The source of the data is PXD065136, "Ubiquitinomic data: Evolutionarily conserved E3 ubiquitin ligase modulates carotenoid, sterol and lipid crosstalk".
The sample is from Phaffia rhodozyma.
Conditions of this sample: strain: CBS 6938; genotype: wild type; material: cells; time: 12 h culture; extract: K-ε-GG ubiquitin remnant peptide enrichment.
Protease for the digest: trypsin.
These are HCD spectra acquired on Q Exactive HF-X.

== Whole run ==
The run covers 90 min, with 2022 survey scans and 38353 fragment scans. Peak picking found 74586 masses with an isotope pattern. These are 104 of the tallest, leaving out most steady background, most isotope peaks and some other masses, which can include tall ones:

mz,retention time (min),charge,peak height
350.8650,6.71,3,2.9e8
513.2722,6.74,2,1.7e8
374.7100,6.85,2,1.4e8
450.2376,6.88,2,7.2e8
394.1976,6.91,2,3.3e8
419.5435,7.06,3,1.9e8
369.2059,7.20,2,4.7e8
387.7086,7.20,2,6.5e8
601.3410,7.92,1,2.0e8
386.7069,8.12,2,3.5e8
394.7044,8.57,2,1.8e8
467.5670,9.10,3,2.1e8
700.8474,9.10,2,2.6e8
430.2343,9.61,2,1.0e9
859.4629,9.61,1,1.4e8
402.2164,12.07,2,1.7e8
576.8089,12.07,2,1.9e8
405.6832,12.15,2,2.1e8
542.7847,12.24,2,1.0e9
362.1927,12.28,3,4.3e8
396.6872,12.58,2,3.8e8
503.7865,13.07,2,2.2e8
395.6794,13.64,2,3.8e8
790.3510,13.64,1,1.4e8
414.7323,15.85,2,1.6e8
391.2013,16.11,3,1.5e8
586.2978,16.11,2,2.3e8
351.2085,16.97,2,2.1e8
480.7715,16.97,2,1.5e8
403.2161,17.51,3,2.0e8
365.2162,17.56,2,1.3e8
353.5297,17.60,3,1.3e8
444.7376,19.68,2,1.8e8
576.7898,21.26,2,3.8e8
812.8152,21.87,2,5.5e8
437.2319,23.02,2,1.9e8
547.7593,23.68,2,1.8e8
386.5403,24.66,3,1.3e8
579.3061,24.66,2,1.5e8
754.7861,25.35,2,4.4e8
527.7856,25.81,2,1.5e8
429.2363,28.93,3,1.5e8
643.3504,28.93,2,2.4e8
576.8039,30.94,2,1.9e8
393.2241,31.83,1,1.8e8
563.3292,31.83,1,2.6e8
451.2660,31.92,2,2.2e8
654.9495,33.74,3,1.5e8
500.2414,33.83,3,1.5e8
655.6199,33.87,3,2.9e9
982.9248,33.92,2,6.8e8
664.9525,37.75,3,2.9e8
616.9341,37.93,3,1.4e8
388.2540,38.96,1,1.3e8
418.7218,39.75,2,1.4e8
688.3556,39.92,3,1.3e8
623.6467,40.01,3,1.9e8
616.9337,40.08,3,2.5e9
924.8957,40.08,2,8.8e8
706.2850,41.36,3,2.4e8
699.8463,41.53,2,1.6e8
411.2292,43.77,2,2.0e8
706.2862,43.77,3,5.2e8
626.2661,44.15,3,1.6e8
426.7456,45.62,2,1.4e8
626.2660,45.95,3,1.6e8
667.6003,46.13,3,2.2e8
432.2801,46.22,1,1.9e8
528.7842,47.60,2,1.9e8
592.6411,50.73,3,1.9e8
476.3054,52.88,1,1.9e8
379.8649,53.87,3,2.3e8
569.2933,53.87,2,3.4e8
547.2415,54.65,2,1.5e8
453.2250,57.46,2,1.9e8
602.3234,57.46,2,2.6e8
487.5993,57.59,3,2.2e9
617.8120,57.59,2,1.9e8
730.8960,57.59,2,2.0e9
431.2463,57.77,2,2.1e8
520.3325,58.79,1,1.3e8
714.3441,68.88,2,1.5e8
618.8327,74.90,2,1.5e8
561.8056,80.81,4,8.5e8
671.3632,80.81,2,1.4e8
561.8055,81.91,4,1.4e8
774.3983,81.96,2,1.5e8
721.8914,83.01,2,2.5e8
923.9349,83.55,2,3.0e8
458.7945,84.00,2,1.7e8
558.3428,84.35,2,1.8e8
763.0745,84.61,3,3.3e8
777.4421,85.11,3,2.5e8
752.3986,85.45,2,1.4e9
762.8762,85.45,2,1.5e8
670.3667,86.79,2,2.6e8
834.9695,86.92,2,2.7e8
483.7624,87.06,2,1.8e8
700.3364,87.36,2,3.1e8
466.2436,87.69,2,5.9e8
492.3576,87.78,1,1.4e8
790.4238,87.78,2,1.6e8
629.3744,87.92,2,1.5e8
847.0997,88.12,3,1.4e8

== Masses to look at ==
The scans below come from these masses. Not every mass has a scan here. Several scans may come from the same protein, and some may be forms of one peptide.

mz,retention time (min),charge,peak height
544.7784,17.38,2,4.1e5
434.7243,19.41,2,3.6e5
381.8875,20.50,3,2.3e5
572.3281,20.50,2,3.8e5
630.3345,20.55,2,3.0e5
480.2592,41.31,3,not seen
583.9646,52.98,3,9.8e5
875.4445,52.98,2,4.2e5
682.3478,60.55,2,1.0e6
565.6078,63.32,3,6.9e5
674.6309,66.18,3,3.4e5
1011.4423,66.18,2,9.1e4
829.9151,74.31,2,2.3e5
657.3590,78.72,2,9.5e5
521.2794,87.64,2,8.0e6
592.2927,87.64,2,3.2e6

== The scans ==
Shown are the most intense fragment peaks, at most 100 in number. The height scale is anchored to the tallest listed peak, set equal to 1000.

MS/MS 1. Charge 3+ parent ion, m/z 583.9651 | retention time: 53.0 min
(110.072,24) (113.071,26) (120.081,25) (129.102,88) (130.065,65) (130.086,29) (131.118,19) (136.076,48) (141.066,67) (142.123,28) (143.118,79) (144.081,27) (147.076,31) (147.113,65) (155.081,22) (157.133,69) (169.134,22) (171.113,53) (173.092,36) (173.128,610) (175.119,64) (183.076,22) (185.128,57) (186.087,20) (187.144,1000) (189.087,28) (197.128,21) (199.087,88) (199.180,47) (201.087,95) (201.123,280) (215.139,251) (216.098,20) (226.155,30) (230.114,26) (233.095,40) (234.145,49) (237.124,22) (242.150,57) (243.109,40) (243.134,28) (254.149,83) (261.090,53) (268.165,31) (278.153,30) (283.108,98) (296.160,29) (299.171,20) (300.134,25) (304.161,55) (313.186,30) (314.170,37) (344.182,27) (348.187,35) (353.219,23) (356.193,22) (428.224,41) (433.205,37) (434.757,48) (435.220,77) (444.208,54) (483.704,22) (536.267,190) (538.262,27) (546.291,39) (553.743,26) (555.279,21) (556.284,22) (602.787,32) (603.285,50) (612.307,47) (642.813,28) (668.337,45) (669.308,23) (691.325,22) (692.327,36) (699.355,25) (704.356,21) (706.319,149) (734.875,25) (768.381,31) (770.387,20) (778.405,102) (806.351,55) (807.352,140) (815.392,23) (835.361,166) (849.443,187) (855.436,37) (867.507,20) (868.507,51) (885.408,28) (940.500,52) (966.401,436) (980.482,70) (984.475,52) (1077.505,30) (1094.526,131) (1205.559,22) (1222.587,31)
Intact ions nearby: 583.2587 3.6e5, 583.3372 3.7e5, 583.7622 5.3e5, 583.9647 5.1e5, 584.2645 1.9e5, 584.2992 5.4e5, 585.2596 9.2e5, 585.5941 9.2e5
Ion assignments: 147.113 -> y(1) +K, 234.145 -> y(2) +S, 348.187 -> y(3) +N, 435.220 -> y(4) +S, 536.267 -> y(5) +T, 778.405 -> y(6) +K(gg), 849.443 -> y(7) +A, 980.482 -> y(8) +M, 1094.526 -> y(9) +N, 1222.587 -> y(10) +Q, 668.337 -> y(11)++ +L, 768.381 -> y(13)++ +EA, 215.139 -> b(2) +TL, 344.182 -> b(3) +E, 129.102 -> y(1)-H2O, 130.086 -> y(1)-NH3, 1077.505 -> y(9)-NH3, 1205.559 -> y(10)-NH3, 602.787 -> y(10)-H2O++, 603.285 -> y(10)-NH3++, 197.128 -> b(2)-H2O, 187.144 -> a(2), 296.160 -> int(LEA-H2O), 313.186 -> int(ALQ), 314.170 -> int(LEA), 356.193 -> int(LQN)
Peptide candidates:
* TLEALQNMAK(gg)TSNSK 99%

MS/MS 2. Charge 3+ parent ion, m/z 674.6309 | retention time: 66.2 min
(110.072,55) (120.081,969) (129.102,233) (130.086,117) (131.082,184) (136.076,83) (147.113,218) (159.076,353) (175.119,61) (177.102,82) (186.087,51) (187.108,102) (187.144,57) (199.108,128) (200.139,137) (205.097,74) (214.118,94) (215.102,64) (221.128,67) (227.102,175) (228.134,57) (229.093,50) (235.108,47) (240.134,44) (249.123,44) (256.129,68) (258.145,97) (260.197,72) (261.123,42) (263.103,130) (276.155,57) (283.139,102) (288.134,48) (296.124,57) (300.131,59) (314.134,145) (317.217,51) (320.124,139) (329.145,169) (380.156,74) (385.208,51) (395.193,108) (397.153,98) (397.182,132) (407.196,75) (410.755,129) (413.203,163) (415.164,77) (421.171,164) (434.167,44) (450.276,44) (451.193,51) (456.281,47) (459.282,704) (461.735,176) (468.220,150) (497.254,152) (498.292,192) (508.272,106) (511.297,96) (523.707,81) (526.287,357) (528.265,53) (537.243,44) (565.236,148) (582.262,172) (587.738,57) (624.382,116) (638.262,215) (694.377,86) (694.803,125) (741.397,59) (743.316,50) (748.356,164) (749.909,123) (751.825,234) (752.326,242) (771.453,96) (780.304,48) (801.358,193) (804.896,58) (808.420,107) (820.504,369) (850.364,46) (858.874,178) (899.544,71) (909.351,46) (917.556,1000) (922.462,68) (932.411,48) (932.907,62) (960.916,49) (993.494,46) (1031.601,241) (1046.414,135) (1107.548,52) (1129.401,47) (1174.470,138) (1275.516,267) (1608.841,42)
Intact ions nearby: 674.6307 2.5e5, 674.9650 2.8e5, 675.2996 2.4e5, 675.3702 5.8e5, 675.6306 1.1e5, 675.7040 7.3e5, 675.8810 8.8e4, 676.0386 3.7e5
Ion assignments: 147.113 -> y(1) +K, 276.155 -> y(2) +E, 407.196 -> y(3) +M, 780.304 -> y(6) +DEE, 909.351 -> y(7) +E, 1046.414 -> y(8) +H, 523.707 -> y(8)++, 1174.470 -> y(10) +GA, 587.738 -> y(10)++, 1275.516 -> y(11) +T, 638.262 -> y(11)++, 694.803 -> y(12)++ +I, 751.825 -> y(13)++ +N, 801.358 -> y(14)++ +V, 858.874 -> y(15)++ +D, 932.411 -> y(16)++ +F, 960.916 -> y(17)++ +G, 159.076 -> b(2) +TG, 421.171 -> b(4) +FD, 129.102 -> y(1)-H2O, 130.086 -> y(1)-NH3, 258.145 -> y(2)-H2O, 743.316 -> y(13)-NH3++, 850.364 -> y(15)-NH3++, 288.134 -> b(3)-H2O, 131.082 -> a(2), 320.124 -> int(GFD), 329.145 -> int(DVN), 110.072 -> imm. H, 120.081 -> imm. F, 752.326 -> y(13)++ M+1, 932.907 -> y(16)++ M+1
Peptide candidates:
* TGFDVNITGAHEDEEMEK 99%
Further peaks fit a co-eluting peptide: PESVLPANNANPPVLGHGIK (3+), giving 227.102 -> b(2), 260.197 -> y(2), 314.134 -> b(3), 317.217 -> y(3), 413.203 -> b(4), 511.297 -> y(5), 526.287 -> b(5), 624.382 -> y(6), 694.377 -> b(7), 808.420 -> b(8), 820.504 -> y(8), 917.556 -> y(9), 922.462 -> b(9), 993.494 -> b(10), 1031.601 -> y(10), 1107.548 -> b(11)

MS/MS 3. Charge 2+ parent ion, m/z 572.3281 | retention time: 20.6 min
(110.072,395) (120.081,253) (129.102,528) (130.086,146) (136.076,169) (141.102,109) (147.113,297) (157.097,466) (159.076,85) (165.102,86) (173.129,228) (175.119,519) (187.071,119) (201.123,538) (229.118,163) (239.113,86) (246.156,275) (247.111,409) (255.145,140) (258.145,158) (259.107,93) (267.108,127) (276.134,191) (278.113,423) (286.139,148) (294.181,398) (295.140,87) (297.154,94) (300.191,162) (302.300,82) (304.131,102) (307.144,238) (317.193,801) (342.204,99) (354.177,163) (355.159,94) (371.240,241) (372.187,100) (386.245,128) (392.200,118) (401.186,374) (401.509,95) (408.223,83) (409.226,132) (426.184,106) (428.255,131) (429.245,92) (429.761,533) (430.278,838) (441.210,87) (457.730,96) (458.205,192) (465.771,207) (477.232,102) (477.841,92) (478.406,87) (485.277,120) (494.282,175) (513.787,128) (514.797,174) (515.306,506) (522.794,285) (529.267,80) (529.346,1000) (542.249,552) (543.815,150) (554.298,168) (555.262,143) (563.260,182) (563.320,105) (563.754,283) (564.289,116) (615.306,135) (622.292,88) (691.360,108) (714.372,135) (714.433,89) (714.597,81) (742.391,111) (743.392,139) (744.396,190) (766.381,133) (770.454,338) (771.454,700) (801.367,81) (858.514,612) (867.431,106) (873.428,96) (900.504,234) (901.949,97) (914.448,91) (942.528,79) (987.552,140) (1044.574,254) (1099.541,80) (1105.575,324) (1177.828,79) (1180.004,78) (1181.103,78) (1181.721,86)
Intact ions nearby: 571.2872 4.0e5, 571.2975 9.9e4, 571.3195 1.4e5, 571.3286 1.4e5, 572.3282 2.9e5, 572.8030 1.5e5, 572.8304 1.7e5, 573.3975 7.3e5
Ion assignments: 175.119 -> y(1) +R, 246.156 -> y(2) +A, 317.193 -> y(3) +A, 430.278 -> y(4) +I, 529.346 -> y(5) +V, 386.245 -> y(6)++ +K(gg), 858.514 -> y(7) +S, 429.761 -> y(7)++, 987.552 -> y(8) +E, 494.282 -> y(8)++, 1044.574 -> y(9) +G, 522.794 -> y(9)++, 157.097 -> b(2) +VG, 286.139 -> b(3) +E, 615.306 -> b(5) +SK(gg), 714.372 -> b(6) +V, 485.277 -> b(9)++ +IAA, 513.787 -> y(9)-H2O++, 355.159 -> b(4)-H2O, 129.102 -> a(2), 258.145 -> a(3), 563.320 -> p-H2O++, 429.245 -> int(SK(gg)V)
Peptide candidates:
* VGESK(gg)VIAAR 99%

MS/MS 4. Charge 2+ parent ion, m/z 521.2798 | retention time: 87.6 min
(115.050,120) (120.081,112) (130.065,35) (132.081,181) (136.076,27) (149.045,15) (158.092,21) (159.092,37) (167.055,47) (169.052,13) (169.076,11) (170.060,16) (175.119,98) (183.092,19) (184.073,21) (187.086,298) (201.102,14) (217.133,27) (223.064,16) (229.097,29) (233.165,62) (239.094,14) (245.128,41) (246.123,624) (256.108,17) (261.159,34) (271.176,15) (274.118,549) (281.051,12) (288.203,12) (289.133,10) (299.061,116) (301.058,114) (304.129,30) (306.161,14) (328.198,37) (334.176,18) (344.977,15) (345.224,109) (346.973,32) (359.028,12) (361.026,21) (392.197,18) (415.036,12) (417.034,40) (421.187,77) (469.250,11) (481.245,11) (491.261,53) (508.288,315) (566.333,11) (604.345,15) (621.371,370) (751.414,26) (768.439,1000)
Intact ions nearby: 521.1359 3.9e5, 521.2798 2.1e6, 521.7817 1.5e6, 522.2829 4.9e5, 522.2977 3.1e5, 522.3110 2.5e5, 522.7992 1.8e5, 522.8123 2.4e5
Ion assignments: 175.119 -> y(1) +R, 288.203 -> y(2) +L, 345.224 -> y(3) +G, 508.288 -> y(4) +Y, 621.371 -> y(5) +L, 768.439 -> y(6) +F, 274.118 -> b(2) +SW, 421.187 -> b(3) +F, 158.092 -> y(1)-NH3, 271.176 -> y(2)-NH3, 328.198 -> y(3)-NH3, 491.261 -> y(4)-NH3, 604.345 -> y(5)-NH3, 751.414 -> y(6)-NH3, 469.250 -> y(7)-NH3++, 256.108 -> b(2)-H2O, 246.123 -> a(2), 233.165 -> int(FL-CO), 261.159 -> int(FL), 334.176 -> int(LYG), 481.245 -> int(FLYG), 120.081 -> imm. F, 136.076 -> imm. Y, 159.092 -> imm. W
Peptide candidates:
* SWFLYGLR 99%

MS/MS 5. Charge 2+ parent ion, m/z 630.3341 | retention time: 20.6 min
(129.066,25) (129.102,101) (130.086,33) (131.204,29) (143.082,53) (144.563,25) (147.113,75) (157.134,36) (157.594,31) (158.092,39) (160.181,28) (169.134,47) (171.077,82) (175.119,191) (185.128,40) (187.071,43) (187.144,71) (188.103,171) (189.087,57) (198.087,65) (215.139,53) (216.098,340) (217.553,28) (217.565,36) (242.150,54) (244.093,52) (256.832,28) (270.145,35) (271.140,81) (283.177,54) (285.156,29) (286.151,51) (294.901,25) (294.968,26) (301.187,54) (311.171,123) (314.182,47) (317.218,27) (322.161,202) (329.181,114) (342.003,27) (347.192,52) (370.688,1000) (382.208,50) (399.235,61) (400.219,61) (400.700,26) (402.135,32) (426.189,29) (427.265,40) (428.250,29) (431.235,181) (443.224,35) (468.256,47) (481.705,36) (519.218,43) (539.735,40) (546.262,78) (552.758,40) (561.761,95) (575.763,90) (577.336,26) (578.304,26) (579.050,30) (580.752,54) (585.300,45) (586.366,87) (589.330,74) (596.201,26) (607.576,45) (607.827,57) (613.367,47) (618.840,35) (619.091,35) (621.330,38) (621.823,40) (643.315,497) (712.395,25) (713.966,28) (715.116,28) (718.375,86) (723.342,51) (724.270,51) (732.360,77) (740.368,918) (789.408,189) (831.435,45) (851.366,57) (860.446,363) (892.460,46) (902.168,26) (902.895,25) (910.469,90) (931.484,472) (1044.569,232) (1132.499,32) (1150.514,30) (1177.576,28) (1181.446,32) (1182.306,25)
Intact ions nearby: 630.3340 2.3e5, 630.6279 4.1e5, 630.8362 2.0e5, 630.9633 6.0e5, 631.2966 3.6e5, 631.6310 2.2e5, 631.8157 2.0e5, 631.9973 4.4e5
Ion assignments: 147.113 -> y(1) +K, 347.192 -> y(3) +AE, 589.330 -> y(4) +K(gg), 718.375 -> y(5) +E, 789.408 -> y(6) +A, 860.446 -> y(7) +A, 931.484 -> y(8) +A, 1044.569 -> y(9) +L, 216.098 -> b(2) +NT, 329.181 -> b(3) +L, 400.219 -> b(4) +A, 129.102 -> y(1)-H2O, 130.086 -> y(1)-NH3, 198.087 -> b(2)-H2O, 311.171 -> b(3)-H2O, 382.208 -> b(4)-H2O, 188.103 -> a(2), 301.187 -> a(3), 621.330 -> p-H2O++, 621.823 -> p-NH3++, 443.224 -> int(AEK(gg))
Peptide candidates:
* NTLAAAEK(gg)AEK 99%

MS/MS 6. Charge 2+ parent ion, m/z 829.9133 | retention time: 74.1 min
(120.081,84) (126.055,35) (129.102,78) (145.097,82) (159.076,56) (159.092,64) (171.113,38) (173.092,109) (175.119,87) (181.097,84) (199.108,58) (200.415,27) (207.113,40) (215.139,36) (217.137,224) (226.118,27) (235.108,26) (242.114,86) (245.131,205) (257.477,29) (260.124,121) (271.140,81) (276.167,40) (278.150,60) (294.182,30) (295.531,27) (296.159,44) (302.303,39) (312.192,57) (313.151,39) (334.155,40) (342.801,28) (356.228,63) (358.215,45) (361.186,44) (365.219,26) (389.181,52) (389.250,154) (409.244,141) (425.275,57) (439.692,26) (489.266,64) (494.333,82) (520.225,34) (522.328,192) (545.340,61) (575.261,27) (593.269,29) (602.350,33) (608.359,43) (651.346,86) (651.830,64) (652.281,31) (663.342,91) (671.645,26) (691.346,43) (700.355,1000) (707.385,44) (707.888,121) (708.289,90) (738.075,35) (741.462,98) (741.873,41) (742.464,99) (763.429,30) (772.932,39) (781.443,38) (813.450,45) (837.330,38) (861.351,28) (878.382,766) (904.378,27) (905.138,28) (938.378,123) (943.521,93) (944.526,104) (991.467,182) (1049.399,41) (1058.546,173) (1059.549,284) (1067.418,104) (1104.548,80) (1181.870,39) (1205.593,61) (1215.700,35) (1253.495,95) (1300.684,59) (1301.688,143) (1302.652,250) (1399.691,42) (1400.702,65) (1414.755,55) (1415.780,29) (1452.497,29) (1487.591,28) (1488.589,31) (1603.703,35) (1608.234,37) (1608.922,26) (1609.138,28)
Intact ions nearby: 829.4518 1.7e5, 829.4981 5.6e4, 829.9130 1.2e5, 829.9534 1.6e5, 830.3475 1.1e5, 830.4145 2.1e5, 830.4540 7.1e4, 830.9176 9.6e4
Ion assignments: 175.119 -> y(1) +R, 652.281 -> y(5), 878.382 -> y(7) +PE, 439.692 -> y(7)++, 991.467 -> y(8) +I, 1104.548 -> y(9) +L, 1205.593 -> y(10) +T, 1302.652 -> y(11) +P, 651.830 -> y(11)++, 1399.691 -> y(12) +P, 700.355 -> y(12)++, 159.076 -> b(2) +TG, 260.124 -> b(3) +T, 781.443 -> b(8), 861.351 -> y(7)-NH3, 691.346 -> y(12)-H2O++, 741.873 -> y(13)-H2O++, 242.114 -> b(3)-H2O, 763.429 -> b(8)-H2O, 278.150 -> int(TPP-H2O), 294.182 -> int(PTL-H2O), 296.159 -> int(TPP), 312.192 -> int(PTL), 409.244 -> int(PPTL), 425.275 -> int(PTLI), 522.328 -> int(PPTLI), 1400.702 -> y(12) M+1
Peptide candidates:
* TGTPPTLIPEC(cam)YGPR 99%

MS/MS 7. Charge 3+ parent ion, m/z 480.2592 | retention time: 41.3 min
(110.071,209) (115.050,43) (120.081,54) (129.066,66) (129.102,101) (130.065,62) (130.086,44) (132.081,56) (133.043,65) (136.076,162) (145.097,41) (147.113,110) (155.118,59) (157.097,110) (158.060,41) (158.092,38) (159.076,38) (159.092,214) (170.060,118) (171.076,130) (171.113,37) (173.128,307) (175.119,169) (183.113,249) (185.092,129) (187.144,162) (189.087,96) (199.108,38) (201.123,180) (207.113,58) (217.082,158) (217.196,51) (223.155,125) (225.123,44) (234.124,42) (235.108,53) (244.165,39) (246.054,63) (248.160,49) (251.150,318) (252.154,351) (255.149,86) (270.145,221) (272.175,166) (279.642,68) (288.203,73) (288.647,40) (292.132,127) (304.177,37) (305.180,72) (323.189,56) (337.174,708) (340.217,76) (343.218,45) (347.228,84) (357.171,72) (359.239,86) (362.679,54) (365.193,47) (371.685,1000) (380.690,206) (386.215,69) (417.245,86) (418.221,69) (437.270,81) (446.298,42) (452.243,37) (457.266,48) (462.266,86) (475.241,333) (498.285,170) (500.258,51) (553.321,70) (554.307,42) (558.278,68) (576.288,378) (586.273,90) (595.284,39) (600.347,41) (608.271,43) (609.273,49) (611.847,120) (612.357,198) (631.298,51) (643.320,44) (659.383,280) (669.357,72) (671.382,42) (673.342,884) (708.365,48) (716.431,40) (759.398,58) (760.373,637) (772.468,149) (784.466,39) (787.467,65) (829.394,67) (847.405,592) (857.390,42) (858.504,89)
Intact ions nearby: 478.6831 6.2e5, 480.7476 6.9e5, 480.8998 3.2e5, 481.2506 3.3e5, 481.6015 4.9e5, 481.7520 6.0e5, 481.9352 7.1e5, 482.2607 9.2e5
Ion assignments: 147.113 -> y(1) +K, 347.228 -> y(3) +SL, 446.298 -> y(4) +V, 716.431 -> y(7) +GNV, 787.467 -> y(8) +A, 858.504 -> y(9) +A, 498.285 -> y(10)++ +H, 611.847 -> y(13)++ +AGV, 669.357 -> y(14)++ +D, 217.082 -> b(2) +TD, 129.102 -> y(1)-H2O, 130.086 -> y(1)-NH3, 189.087 -> a(2), 110.071 -> imm. H
Peptide candidates:
* TDAGVHAAGNVVSLK 90%
Further peaks fit a co-eluting peptide: LSSPTGGWR (2+), giving 175.119 -> y(1), 201.123 -> b(2), 418.221 -> y(3), 475.241 -> y(4), 576.288 -> y(5), 673.342 -> y(6), 760.373 -> y(7), 847.405 -> y(8)

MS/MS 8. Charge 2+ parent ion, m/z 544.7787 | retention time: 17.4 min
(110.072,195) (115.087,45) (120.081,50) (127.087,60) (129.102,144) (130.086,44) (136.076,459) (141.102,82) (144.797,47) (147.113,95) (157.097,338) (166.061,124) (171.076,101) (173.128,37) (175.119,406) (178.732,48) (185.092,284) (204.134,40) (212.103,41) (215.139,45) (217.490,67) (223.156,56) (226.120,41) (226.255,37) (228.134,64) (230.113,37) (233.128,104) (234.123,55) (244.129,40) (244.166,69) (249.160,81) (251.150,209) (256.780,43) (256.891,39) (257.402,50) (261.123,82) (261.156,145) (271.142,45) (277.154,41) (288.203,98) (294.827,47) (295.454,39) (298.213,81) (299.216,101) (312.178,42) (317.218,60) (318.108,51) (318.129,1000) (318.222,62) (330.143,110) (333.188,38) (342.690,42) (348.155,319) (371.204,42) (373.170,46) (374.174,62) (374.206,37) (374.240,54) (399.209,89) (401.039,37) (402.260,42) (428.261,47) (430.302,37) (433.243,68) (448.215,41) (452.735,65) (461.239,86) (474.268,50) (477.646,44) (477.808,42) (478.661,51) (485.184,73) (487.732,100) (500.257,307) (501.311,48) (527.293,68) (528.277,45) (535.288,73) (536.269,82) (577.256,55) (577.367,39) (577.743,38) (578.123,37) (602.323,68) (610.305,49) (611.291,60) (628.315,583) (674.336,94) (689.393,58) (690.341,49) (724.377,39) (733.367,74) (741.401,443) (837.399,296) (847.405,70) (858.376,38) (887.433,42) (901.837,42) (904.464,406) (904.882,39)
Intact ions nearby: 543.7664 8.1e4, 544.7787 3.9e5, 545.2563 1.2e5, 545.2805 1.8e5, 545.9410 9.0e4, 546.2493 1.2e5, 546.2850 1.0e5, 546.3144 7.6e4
Ion assignments: 175.119 -> y(1) +R, 312.178 -> y(2) +H, 399.209 -> y(3) +S, 500.257 -> y(4) +T, 628.315 -> y(5) +Q, 741.401 -> y(6) +L, 371.204 -> y(6)++, 904.464 -> y(7) +Y, 452.735 -> y(7)++, 185.092 -> b(2) +SP, 348.155 -> b(3) +Y, 461.239 -> b(4) +L, 690.341 -> b(6) +QT, 610.305 -> y(5)-H2O, 611.291 -> y(5)-NH3, 724.377 -> y(6)-NH3, 887.433 -> y(7)-NH3, 330.143 -> b(3)-H2O, 157.097 -> a(2), 433.243 -> a(4), 536.269 -> p-NH3++, 212.103 -> int(QT-H2O), 230.113 -> int(QT), 233.128 -> int(PY-CO), 249.160 -> int(YL-CO), 261.123 -> int(PY), 277.154 -> int(YL), 374.206 -> int(PYL), 110.072 -> imm. H, 136.076 -> imm. Y
Peptide candidates:
* SPYLQTSHR 99%

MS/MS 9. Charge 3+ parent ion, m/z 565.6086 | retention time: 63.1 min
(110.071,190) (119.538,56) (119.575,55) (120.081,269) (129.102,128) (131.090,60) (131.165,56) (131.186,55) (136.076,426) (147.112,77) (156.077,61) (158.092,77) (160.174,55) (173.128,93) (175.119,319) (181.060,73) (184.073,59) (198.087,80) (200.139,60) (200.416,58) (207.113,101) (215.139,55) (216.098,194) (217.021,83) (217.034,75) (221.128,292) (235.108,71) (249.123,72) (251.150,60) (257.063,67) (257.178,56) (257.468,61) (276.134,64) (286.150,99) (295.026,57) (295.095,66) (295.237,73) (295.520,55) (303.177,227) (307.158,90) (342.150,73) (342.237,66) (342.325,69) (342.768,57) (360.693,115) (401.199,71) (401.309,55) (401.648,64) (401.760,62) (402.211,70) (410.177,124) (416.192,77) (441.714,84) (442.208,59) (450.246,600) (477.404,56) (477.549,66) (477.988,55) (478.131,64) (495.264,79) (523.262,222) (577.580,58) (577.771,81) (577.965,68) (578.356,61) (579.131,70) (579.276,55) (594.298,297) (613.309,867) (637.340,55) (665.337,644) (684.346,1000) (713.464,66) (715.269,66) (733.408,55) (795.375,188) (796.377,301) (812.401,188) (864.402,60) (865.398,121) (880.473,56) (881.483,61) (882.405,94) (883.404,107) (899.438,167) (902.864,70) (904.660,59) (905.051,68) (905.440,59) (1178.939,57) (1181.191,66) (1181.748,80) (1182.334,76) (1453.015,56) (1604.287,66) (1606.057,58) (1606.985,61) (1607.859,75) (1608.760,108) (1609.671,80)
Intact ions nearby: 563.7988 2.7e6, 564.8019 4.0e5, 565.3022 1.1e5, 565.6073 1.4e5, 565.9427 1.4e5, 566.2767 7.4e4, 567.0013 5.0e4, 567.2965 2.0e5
Ion assignments: 175.119 -> y(1) +R, 303.177 -> y(2) +Q, 450.246 -> y(3) +F, 613.309 -> y(4) +Y, 307.158 -> y(4)++, 684.346 -> y(5) +A, 812.401 -> y(6) +Q, 899.438 -> y(7) +S, 410.177 -> b(4), 523.262 -> b(5) +L, 594.298 -> b(6) +A, 665.337 -> b(7) +A, 796.377 -> b(8) +M, 883.404 -> b(9) +S, 442.208 -> b(9)++, 158.092 -> y(1)-NH3, 286.150 -> y(2)-NH3, 795.375 -> y(6)-NH3, 882.405 -> y(7)-NH3, 577.771 -> y(10)-H2O++, 184.073 -> b(2)-H2O, 865.398 -> b(9)-H2O, 495.264 -> a(5), 637.340 -> a(7), 198.087 -> int(SQ-H2O), 207.113 -> int(AY-CO), 216.098 -> int(SQ), 235.108 -> int(AY), 251.150 -> int(HL), 276.134 -> int(FQ), 110.071 -> imm. H, 120.081 -> imm. F, 136.076 -> imm. Y
Peptide candidates:
* SNAHLAAMSQAYFQR 99%

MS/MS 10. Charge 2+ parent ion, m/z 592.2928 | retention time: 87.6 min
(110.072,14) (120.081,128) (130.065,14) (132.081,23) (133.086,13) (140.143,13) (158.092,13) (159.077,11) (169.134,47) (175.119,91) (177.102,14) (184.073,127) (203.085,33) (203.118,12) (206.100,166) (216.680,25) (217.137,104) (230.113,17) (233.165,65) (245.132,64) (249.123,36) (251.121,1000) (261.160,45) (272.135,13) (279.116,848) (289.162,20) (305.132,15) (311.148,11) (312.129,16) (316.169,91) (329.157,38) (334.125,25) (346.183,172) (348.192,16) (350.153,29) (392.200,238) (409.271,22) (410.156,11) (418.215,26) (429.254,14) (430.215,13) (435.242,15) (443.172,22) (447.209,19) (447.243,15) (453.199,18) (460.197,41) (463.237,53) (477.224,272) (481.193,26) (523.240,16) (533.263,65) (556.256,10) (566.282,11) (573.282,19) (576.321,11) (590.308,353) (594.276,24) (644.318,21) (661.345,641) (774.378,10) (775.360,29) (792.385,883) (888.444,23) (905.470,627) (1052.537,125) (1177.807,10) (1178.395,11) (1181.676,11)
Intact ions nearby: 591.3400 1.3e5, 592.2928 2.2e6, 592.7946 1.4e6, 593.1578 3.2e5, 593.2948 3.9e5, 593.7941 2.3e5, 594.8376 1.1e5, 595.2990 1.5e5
Ion assignments: 175.119 -> y(1) +R, 289.162 -> y(2) +N, 346.183 -> y(3) +G, 477.224 -> y(4) +M, 590.308 -> y(5) +L, 661.345 -> y(6) +A, 792.385 -> y(7) +M, 905.470 -> y(8) +I, 1052.537 -> y(9) +F, 279.116 -> b(2) +MF, 392.200 -> b(3) +I, 523.240 -> b(4) +M, 594.276 -> b(5) +A, 158.092 -> y(1)-NH3, 272.135 -> y(2)-NH3, 329.157 -> y(3)-NH3, 460.197 -> y(4)-NH3, 573.282 -> y(5)-NH3, 644.318 -> y(6)-NH3, 775.360 -> y(7)-NH3, 888.444 -> y(8)-NH3, 251.121 -> a(2), 566.282 -> a(5), 203.085 -> int(MA), 217.137 -> int(IM-CO), 233.165 -> int(FI-CO), 245.132 -> int(IM), 261.160 -> int(FI), 316.169 -> int(IMA), 429.254 -> int(IMAL), 447.209 -> int(MALM), 463.237 -> int(FIMA), 120.081 -> imm. F
Peptide candidates:
* MFIMALMGNR 99%

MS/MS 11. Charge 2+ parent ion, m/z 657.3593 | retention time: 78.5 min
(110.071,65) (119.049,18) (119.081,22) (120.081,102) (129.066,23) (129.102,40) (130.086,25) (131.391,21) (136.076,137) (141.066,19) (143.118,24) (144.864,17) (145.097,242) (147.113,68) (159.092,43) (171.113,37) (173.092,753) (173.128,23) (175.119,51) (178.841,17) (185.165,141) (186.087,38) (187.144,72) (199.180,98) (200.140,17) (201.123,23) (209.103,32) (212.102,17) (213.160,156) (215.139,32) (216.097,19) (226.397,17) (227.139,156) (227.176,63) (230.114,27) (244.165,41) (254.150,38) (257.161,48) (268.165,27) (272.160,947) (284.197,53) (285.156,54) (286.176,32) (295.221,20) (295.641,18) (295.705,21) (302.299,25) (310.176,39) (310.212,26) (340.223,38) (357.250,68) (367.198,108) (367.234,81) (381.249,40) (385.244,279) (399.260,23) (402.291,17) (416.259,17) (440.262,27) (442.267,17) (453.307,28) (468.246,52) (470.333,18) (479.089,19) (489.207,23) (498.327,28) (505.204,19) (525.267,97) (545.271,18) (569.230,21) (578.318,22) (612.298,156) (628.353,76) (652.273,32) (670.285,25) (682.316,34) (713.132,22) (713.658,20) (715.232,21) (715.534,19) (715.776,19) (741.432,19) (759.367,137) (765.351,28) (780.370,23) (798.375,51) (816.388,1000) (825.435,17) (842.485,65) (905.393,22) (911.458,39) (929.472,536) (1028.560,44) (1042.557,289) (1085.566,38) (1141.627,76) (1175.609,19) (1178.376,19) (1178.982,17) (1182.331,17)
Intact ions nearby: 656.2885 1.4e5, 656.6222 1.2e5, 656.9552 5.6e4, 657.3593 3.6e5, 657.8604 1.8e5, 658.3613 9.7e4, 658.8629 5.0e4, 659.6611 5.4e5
Ion assignments: 147.113 -> y(1) +K, 310.176 -> y(2) +Y, 367.198 -> y(3) +G, 468.246 -> y(4) +T, 525.267 -> y(5) +G, 612.298 -> y(6) +S, 759.367 -> y(7) +F, 816.388 -> y(8) +G, 929.472 -> y(9) +I, 1042.557 -> y(10) +L, 1141.627 -> y(11) +V, 173.092 -> b(2) +TA, 272.160 -> b(3) +V, 385.244 -> b(4) +L, 498.327 -> b(5) +I, 129.102 -> y(1)-H2O, 130.086 -> y(1)-NH3, 798.375 -> y(8)-H2O, 911.458 -> y(9)-H2O, 254.150 -> b(3)-H2O, 367.234 -> b(4)-H2O, 145.097 -> a(2), 244.165 -> a(3), 357.250 -> a(4), 470.333 -> a(5), 143.118 -> int(AV-CO), 171.113 -> int(AV), 185.165 -> int(VL-CO), 199.180 -> int(LI-CO), 213.160 -> int(VL), 216.097 -> int(GTG), 227.176 -> int(LI), 284.197 -> int(AVL), 120.081 -> imm. F, 136.076 -> imm. Y
Peptide candidates:
* TAVLIGFSGTGYK 99%

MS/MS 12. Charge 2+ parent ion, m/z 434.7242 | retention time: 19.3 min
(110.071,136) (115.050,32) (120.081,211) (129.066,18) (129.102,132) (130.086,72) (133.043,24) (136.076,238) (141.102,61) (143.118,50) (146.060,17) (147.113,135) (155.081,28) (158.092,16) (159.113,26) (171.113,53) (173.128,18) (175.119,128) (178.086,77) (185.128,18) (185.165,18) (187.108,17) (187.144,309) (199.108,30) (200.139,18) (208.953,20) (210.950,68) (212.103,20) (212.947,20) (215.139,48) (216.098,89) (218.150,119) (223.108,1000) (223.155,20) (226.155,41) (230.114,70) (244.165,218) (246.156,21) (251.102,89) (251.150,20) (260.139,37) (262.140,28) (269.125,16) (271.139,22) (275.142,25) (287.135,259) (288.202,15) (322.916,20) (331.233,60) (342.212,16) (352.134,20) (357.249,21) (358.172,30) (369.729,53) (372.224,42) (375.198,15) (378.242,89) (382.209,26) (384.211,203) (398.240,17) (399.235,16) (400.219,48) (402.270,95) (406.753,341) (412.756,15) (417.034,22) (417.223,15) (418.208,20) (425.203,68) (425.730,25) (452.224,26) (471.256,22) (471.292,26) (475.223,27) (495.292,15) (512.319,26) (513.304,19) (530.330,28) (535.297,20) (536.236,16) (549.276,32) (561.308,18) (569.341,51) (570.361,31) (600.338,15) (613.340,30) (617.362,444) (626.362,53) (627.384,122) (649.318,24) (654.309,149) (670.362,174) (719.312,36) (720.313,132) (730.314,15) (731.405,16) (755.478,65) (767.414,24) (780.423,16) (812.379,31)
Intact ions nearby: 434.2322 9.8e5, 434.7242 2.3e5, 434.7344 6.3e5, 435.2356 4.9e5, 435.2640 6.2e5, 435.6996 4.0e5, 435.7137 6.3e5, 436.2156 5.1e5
Ion assignments: 147.113 -> y(1) +K, 262.140 -> y(2) +D, 425.203 -> y(3) +Y, 654.309 -> y(5) +TQ, 215.139 -> b(2) +TL, 129.102 -> y(1)-H2O, 130.086 -> y(1)-NH3, 536.236 -> y(4)-NH3, 375.198 -> y(6)-H2O++, 187.144 -> a(2), 136.076 -> imm. Y
Peptide candidates:
* TLTQYDK 80%
Further peaks fit a co-eluting peptide: SYSQAIAK (2+), giving 218.150 -> y(2), 251.102 -> b(2), 331.233 -> y(3), 402.270 -> y(4), 530.330 -> y(5), 617.362 -> y(6), 780.423 -> y(7)

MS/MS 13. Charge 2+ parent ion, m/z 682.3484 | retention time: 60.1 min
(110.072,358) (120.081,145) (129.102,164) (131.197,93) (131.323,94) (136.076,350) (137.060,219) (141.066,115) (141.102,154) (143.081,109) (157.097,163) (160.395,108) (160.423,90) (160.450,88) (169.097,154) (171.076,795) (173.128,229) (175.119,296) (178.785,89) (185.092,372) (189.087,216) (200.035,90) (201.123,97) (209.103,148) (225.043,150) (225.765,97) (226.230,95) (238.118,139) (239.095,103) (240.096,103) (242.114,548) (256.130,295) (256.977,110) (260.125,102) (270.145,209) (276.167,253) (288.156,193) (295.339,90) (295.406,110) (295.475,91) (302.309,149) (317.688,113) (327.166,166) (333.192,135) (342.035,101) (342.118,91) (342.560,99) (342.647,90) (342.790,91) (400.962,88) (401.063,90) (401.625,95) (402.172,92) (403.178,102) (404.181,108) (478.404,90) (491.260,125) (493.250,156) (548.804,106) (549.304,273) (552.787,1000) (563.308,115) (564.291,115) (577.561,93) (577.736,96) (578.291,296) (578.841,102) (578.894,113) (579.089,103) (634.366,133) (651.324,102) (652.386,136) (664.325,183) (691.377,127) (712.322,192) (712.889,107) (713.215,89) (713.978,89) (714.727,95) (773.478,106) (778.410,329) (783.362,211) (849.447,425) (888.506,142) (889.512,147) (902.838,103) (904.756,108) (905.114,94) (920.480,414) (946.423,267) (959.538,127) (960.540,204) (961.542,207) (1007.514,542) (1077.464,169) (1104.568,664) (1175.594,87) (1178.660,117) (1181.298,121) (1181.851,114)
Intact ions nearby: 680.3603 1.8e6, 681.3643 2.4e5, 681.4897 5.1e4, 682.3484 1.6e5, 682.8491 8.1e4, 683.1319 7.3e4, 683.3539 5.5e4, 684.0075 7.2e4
Ion assignments: 333.192 -> y(2) +WK, 491.260 -> y(4) +GT, 578.291 -> y(5) +S, 691.377 -> y(6) +L, 778.410 -> y(7) +S, 849.447 -> y(8) +A, 920.480 -> y(9) +A, 1007.514 -> y(10) +S, 1104.568 -> y(11) +P, 552.787 -> y(11)++, 1175.594 -> y(12) +A, 189.087 -> b(2) +TS, 260.125 -> b(3) +A, 129.102 -> y(1)-H2O, 171.076 -> b(2)-H2O, 242.114 -> b(3)-H2O, 238.118 -> int(SAP-H2O), 256.130 -> int(SAP), 327.166 -> int(APSA)
Peptide candidates:
* TSAPSAASLSGTWK 99%
Further peaks fit a co-eluting peptide: SSLMYAYASDTR (2+), giving 175.119 -> y(1), 276.167 -> y(2), 288.156 -> b(3), 712.322 -> y(6), 783.362 -> y(7), 946.423 -> y(8), 1077.464 -> y(9)

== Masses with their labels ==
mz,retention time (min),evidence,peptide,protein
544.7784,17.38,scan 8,SPYLQTSHR,Tubulin gamma chain (A0A0F7SNK7)
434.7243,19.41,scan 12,TLTQYDK (uncertain),"Tubulin gamma chain (A0A0F7SNK7), if the peptide is right"
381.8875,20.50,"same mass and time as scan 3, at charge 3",VGESK(gg)VIAAR,Stomatin family protein (A0A0F7SGR3)
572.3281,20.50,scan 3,VGESK(gg)VIAAR,Stomatin family protein (A0A0F7SGR3)
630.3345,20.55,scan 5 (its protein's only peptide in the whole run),NTLAAAEK(gg)AEK,Uncharacterized protein (A0A0F7SPI2) (rests on one peptide)
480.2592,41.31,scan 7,TDAGVHAAGNVVSLK,tRNA pseudouridine synthase 1 (A0A0F7SFS5)
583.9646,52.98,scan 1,TLEALQNMAK(gg)TSNSK,Stomatin family protein (A0A0F7SGR3)
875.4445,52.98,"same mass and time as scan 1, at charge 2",TLEALQNMAK(gg)TSNSK,Stomatin family protein (A0A0F7SGR3)
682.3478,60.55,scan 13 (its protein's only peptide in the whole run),TSAPSAASLSGTWK,Transcriptional coactivator (A0A0F7SX85) (rests on one peptide)
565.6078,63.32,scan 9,SNAHLAAMSQAYFQR,Annexin (A0A0F7SIG0)
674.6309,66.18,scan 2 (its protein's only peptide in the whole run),TGFDVNITGAHEDEEMEK,Clathrin light chain (A0A0F7SLQ8) (rests on one peptide)
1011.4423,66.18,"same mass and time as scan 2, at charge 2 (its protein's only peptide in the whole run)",TGFDVNITGAHEDEEMEK,Clathrin light chain (A0A0F7SLQ8) (rests on one peptide)
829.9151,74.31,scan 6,TGTPPTLIPEC(cam)YGPR,tRNA pseudouridine synthase 1 (A0A0F7SFS5)
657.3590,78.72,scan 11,TAVLIGFSGTGYK,tRNA pseudouridine synthase 1 (A0A0F7SFS5)
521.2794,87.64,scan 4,SWFLYGLR,Annexin (A0A0F7SIG0)
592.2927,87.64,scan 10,MFIMALMGNR,Annexin (A0A0F7SIG0)

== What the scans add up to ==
- Scans 1 and 3: 2 peptides of Stomatin family protein (A0A0F7SGR3, Phaffia rhodozyma). These scans cover residues 271-280 and 306-320 of its 385 residues.
- Scans 4, 9 and 10: 3 peptides of Annexin (A0A0F7SIG0, Phaffia rhodozyma). These scans cover residues 478-485, 555-564 and 605-619 of its 725 residues.
- Scans 6, 7 and 11: 3 peptides of tRNA pseudouridine synthase 1 (A0A0F7SFS5, Phaffia rhodozyma). These scans cover residues 150-162, 206-220 and 422-436 of its 579 residues.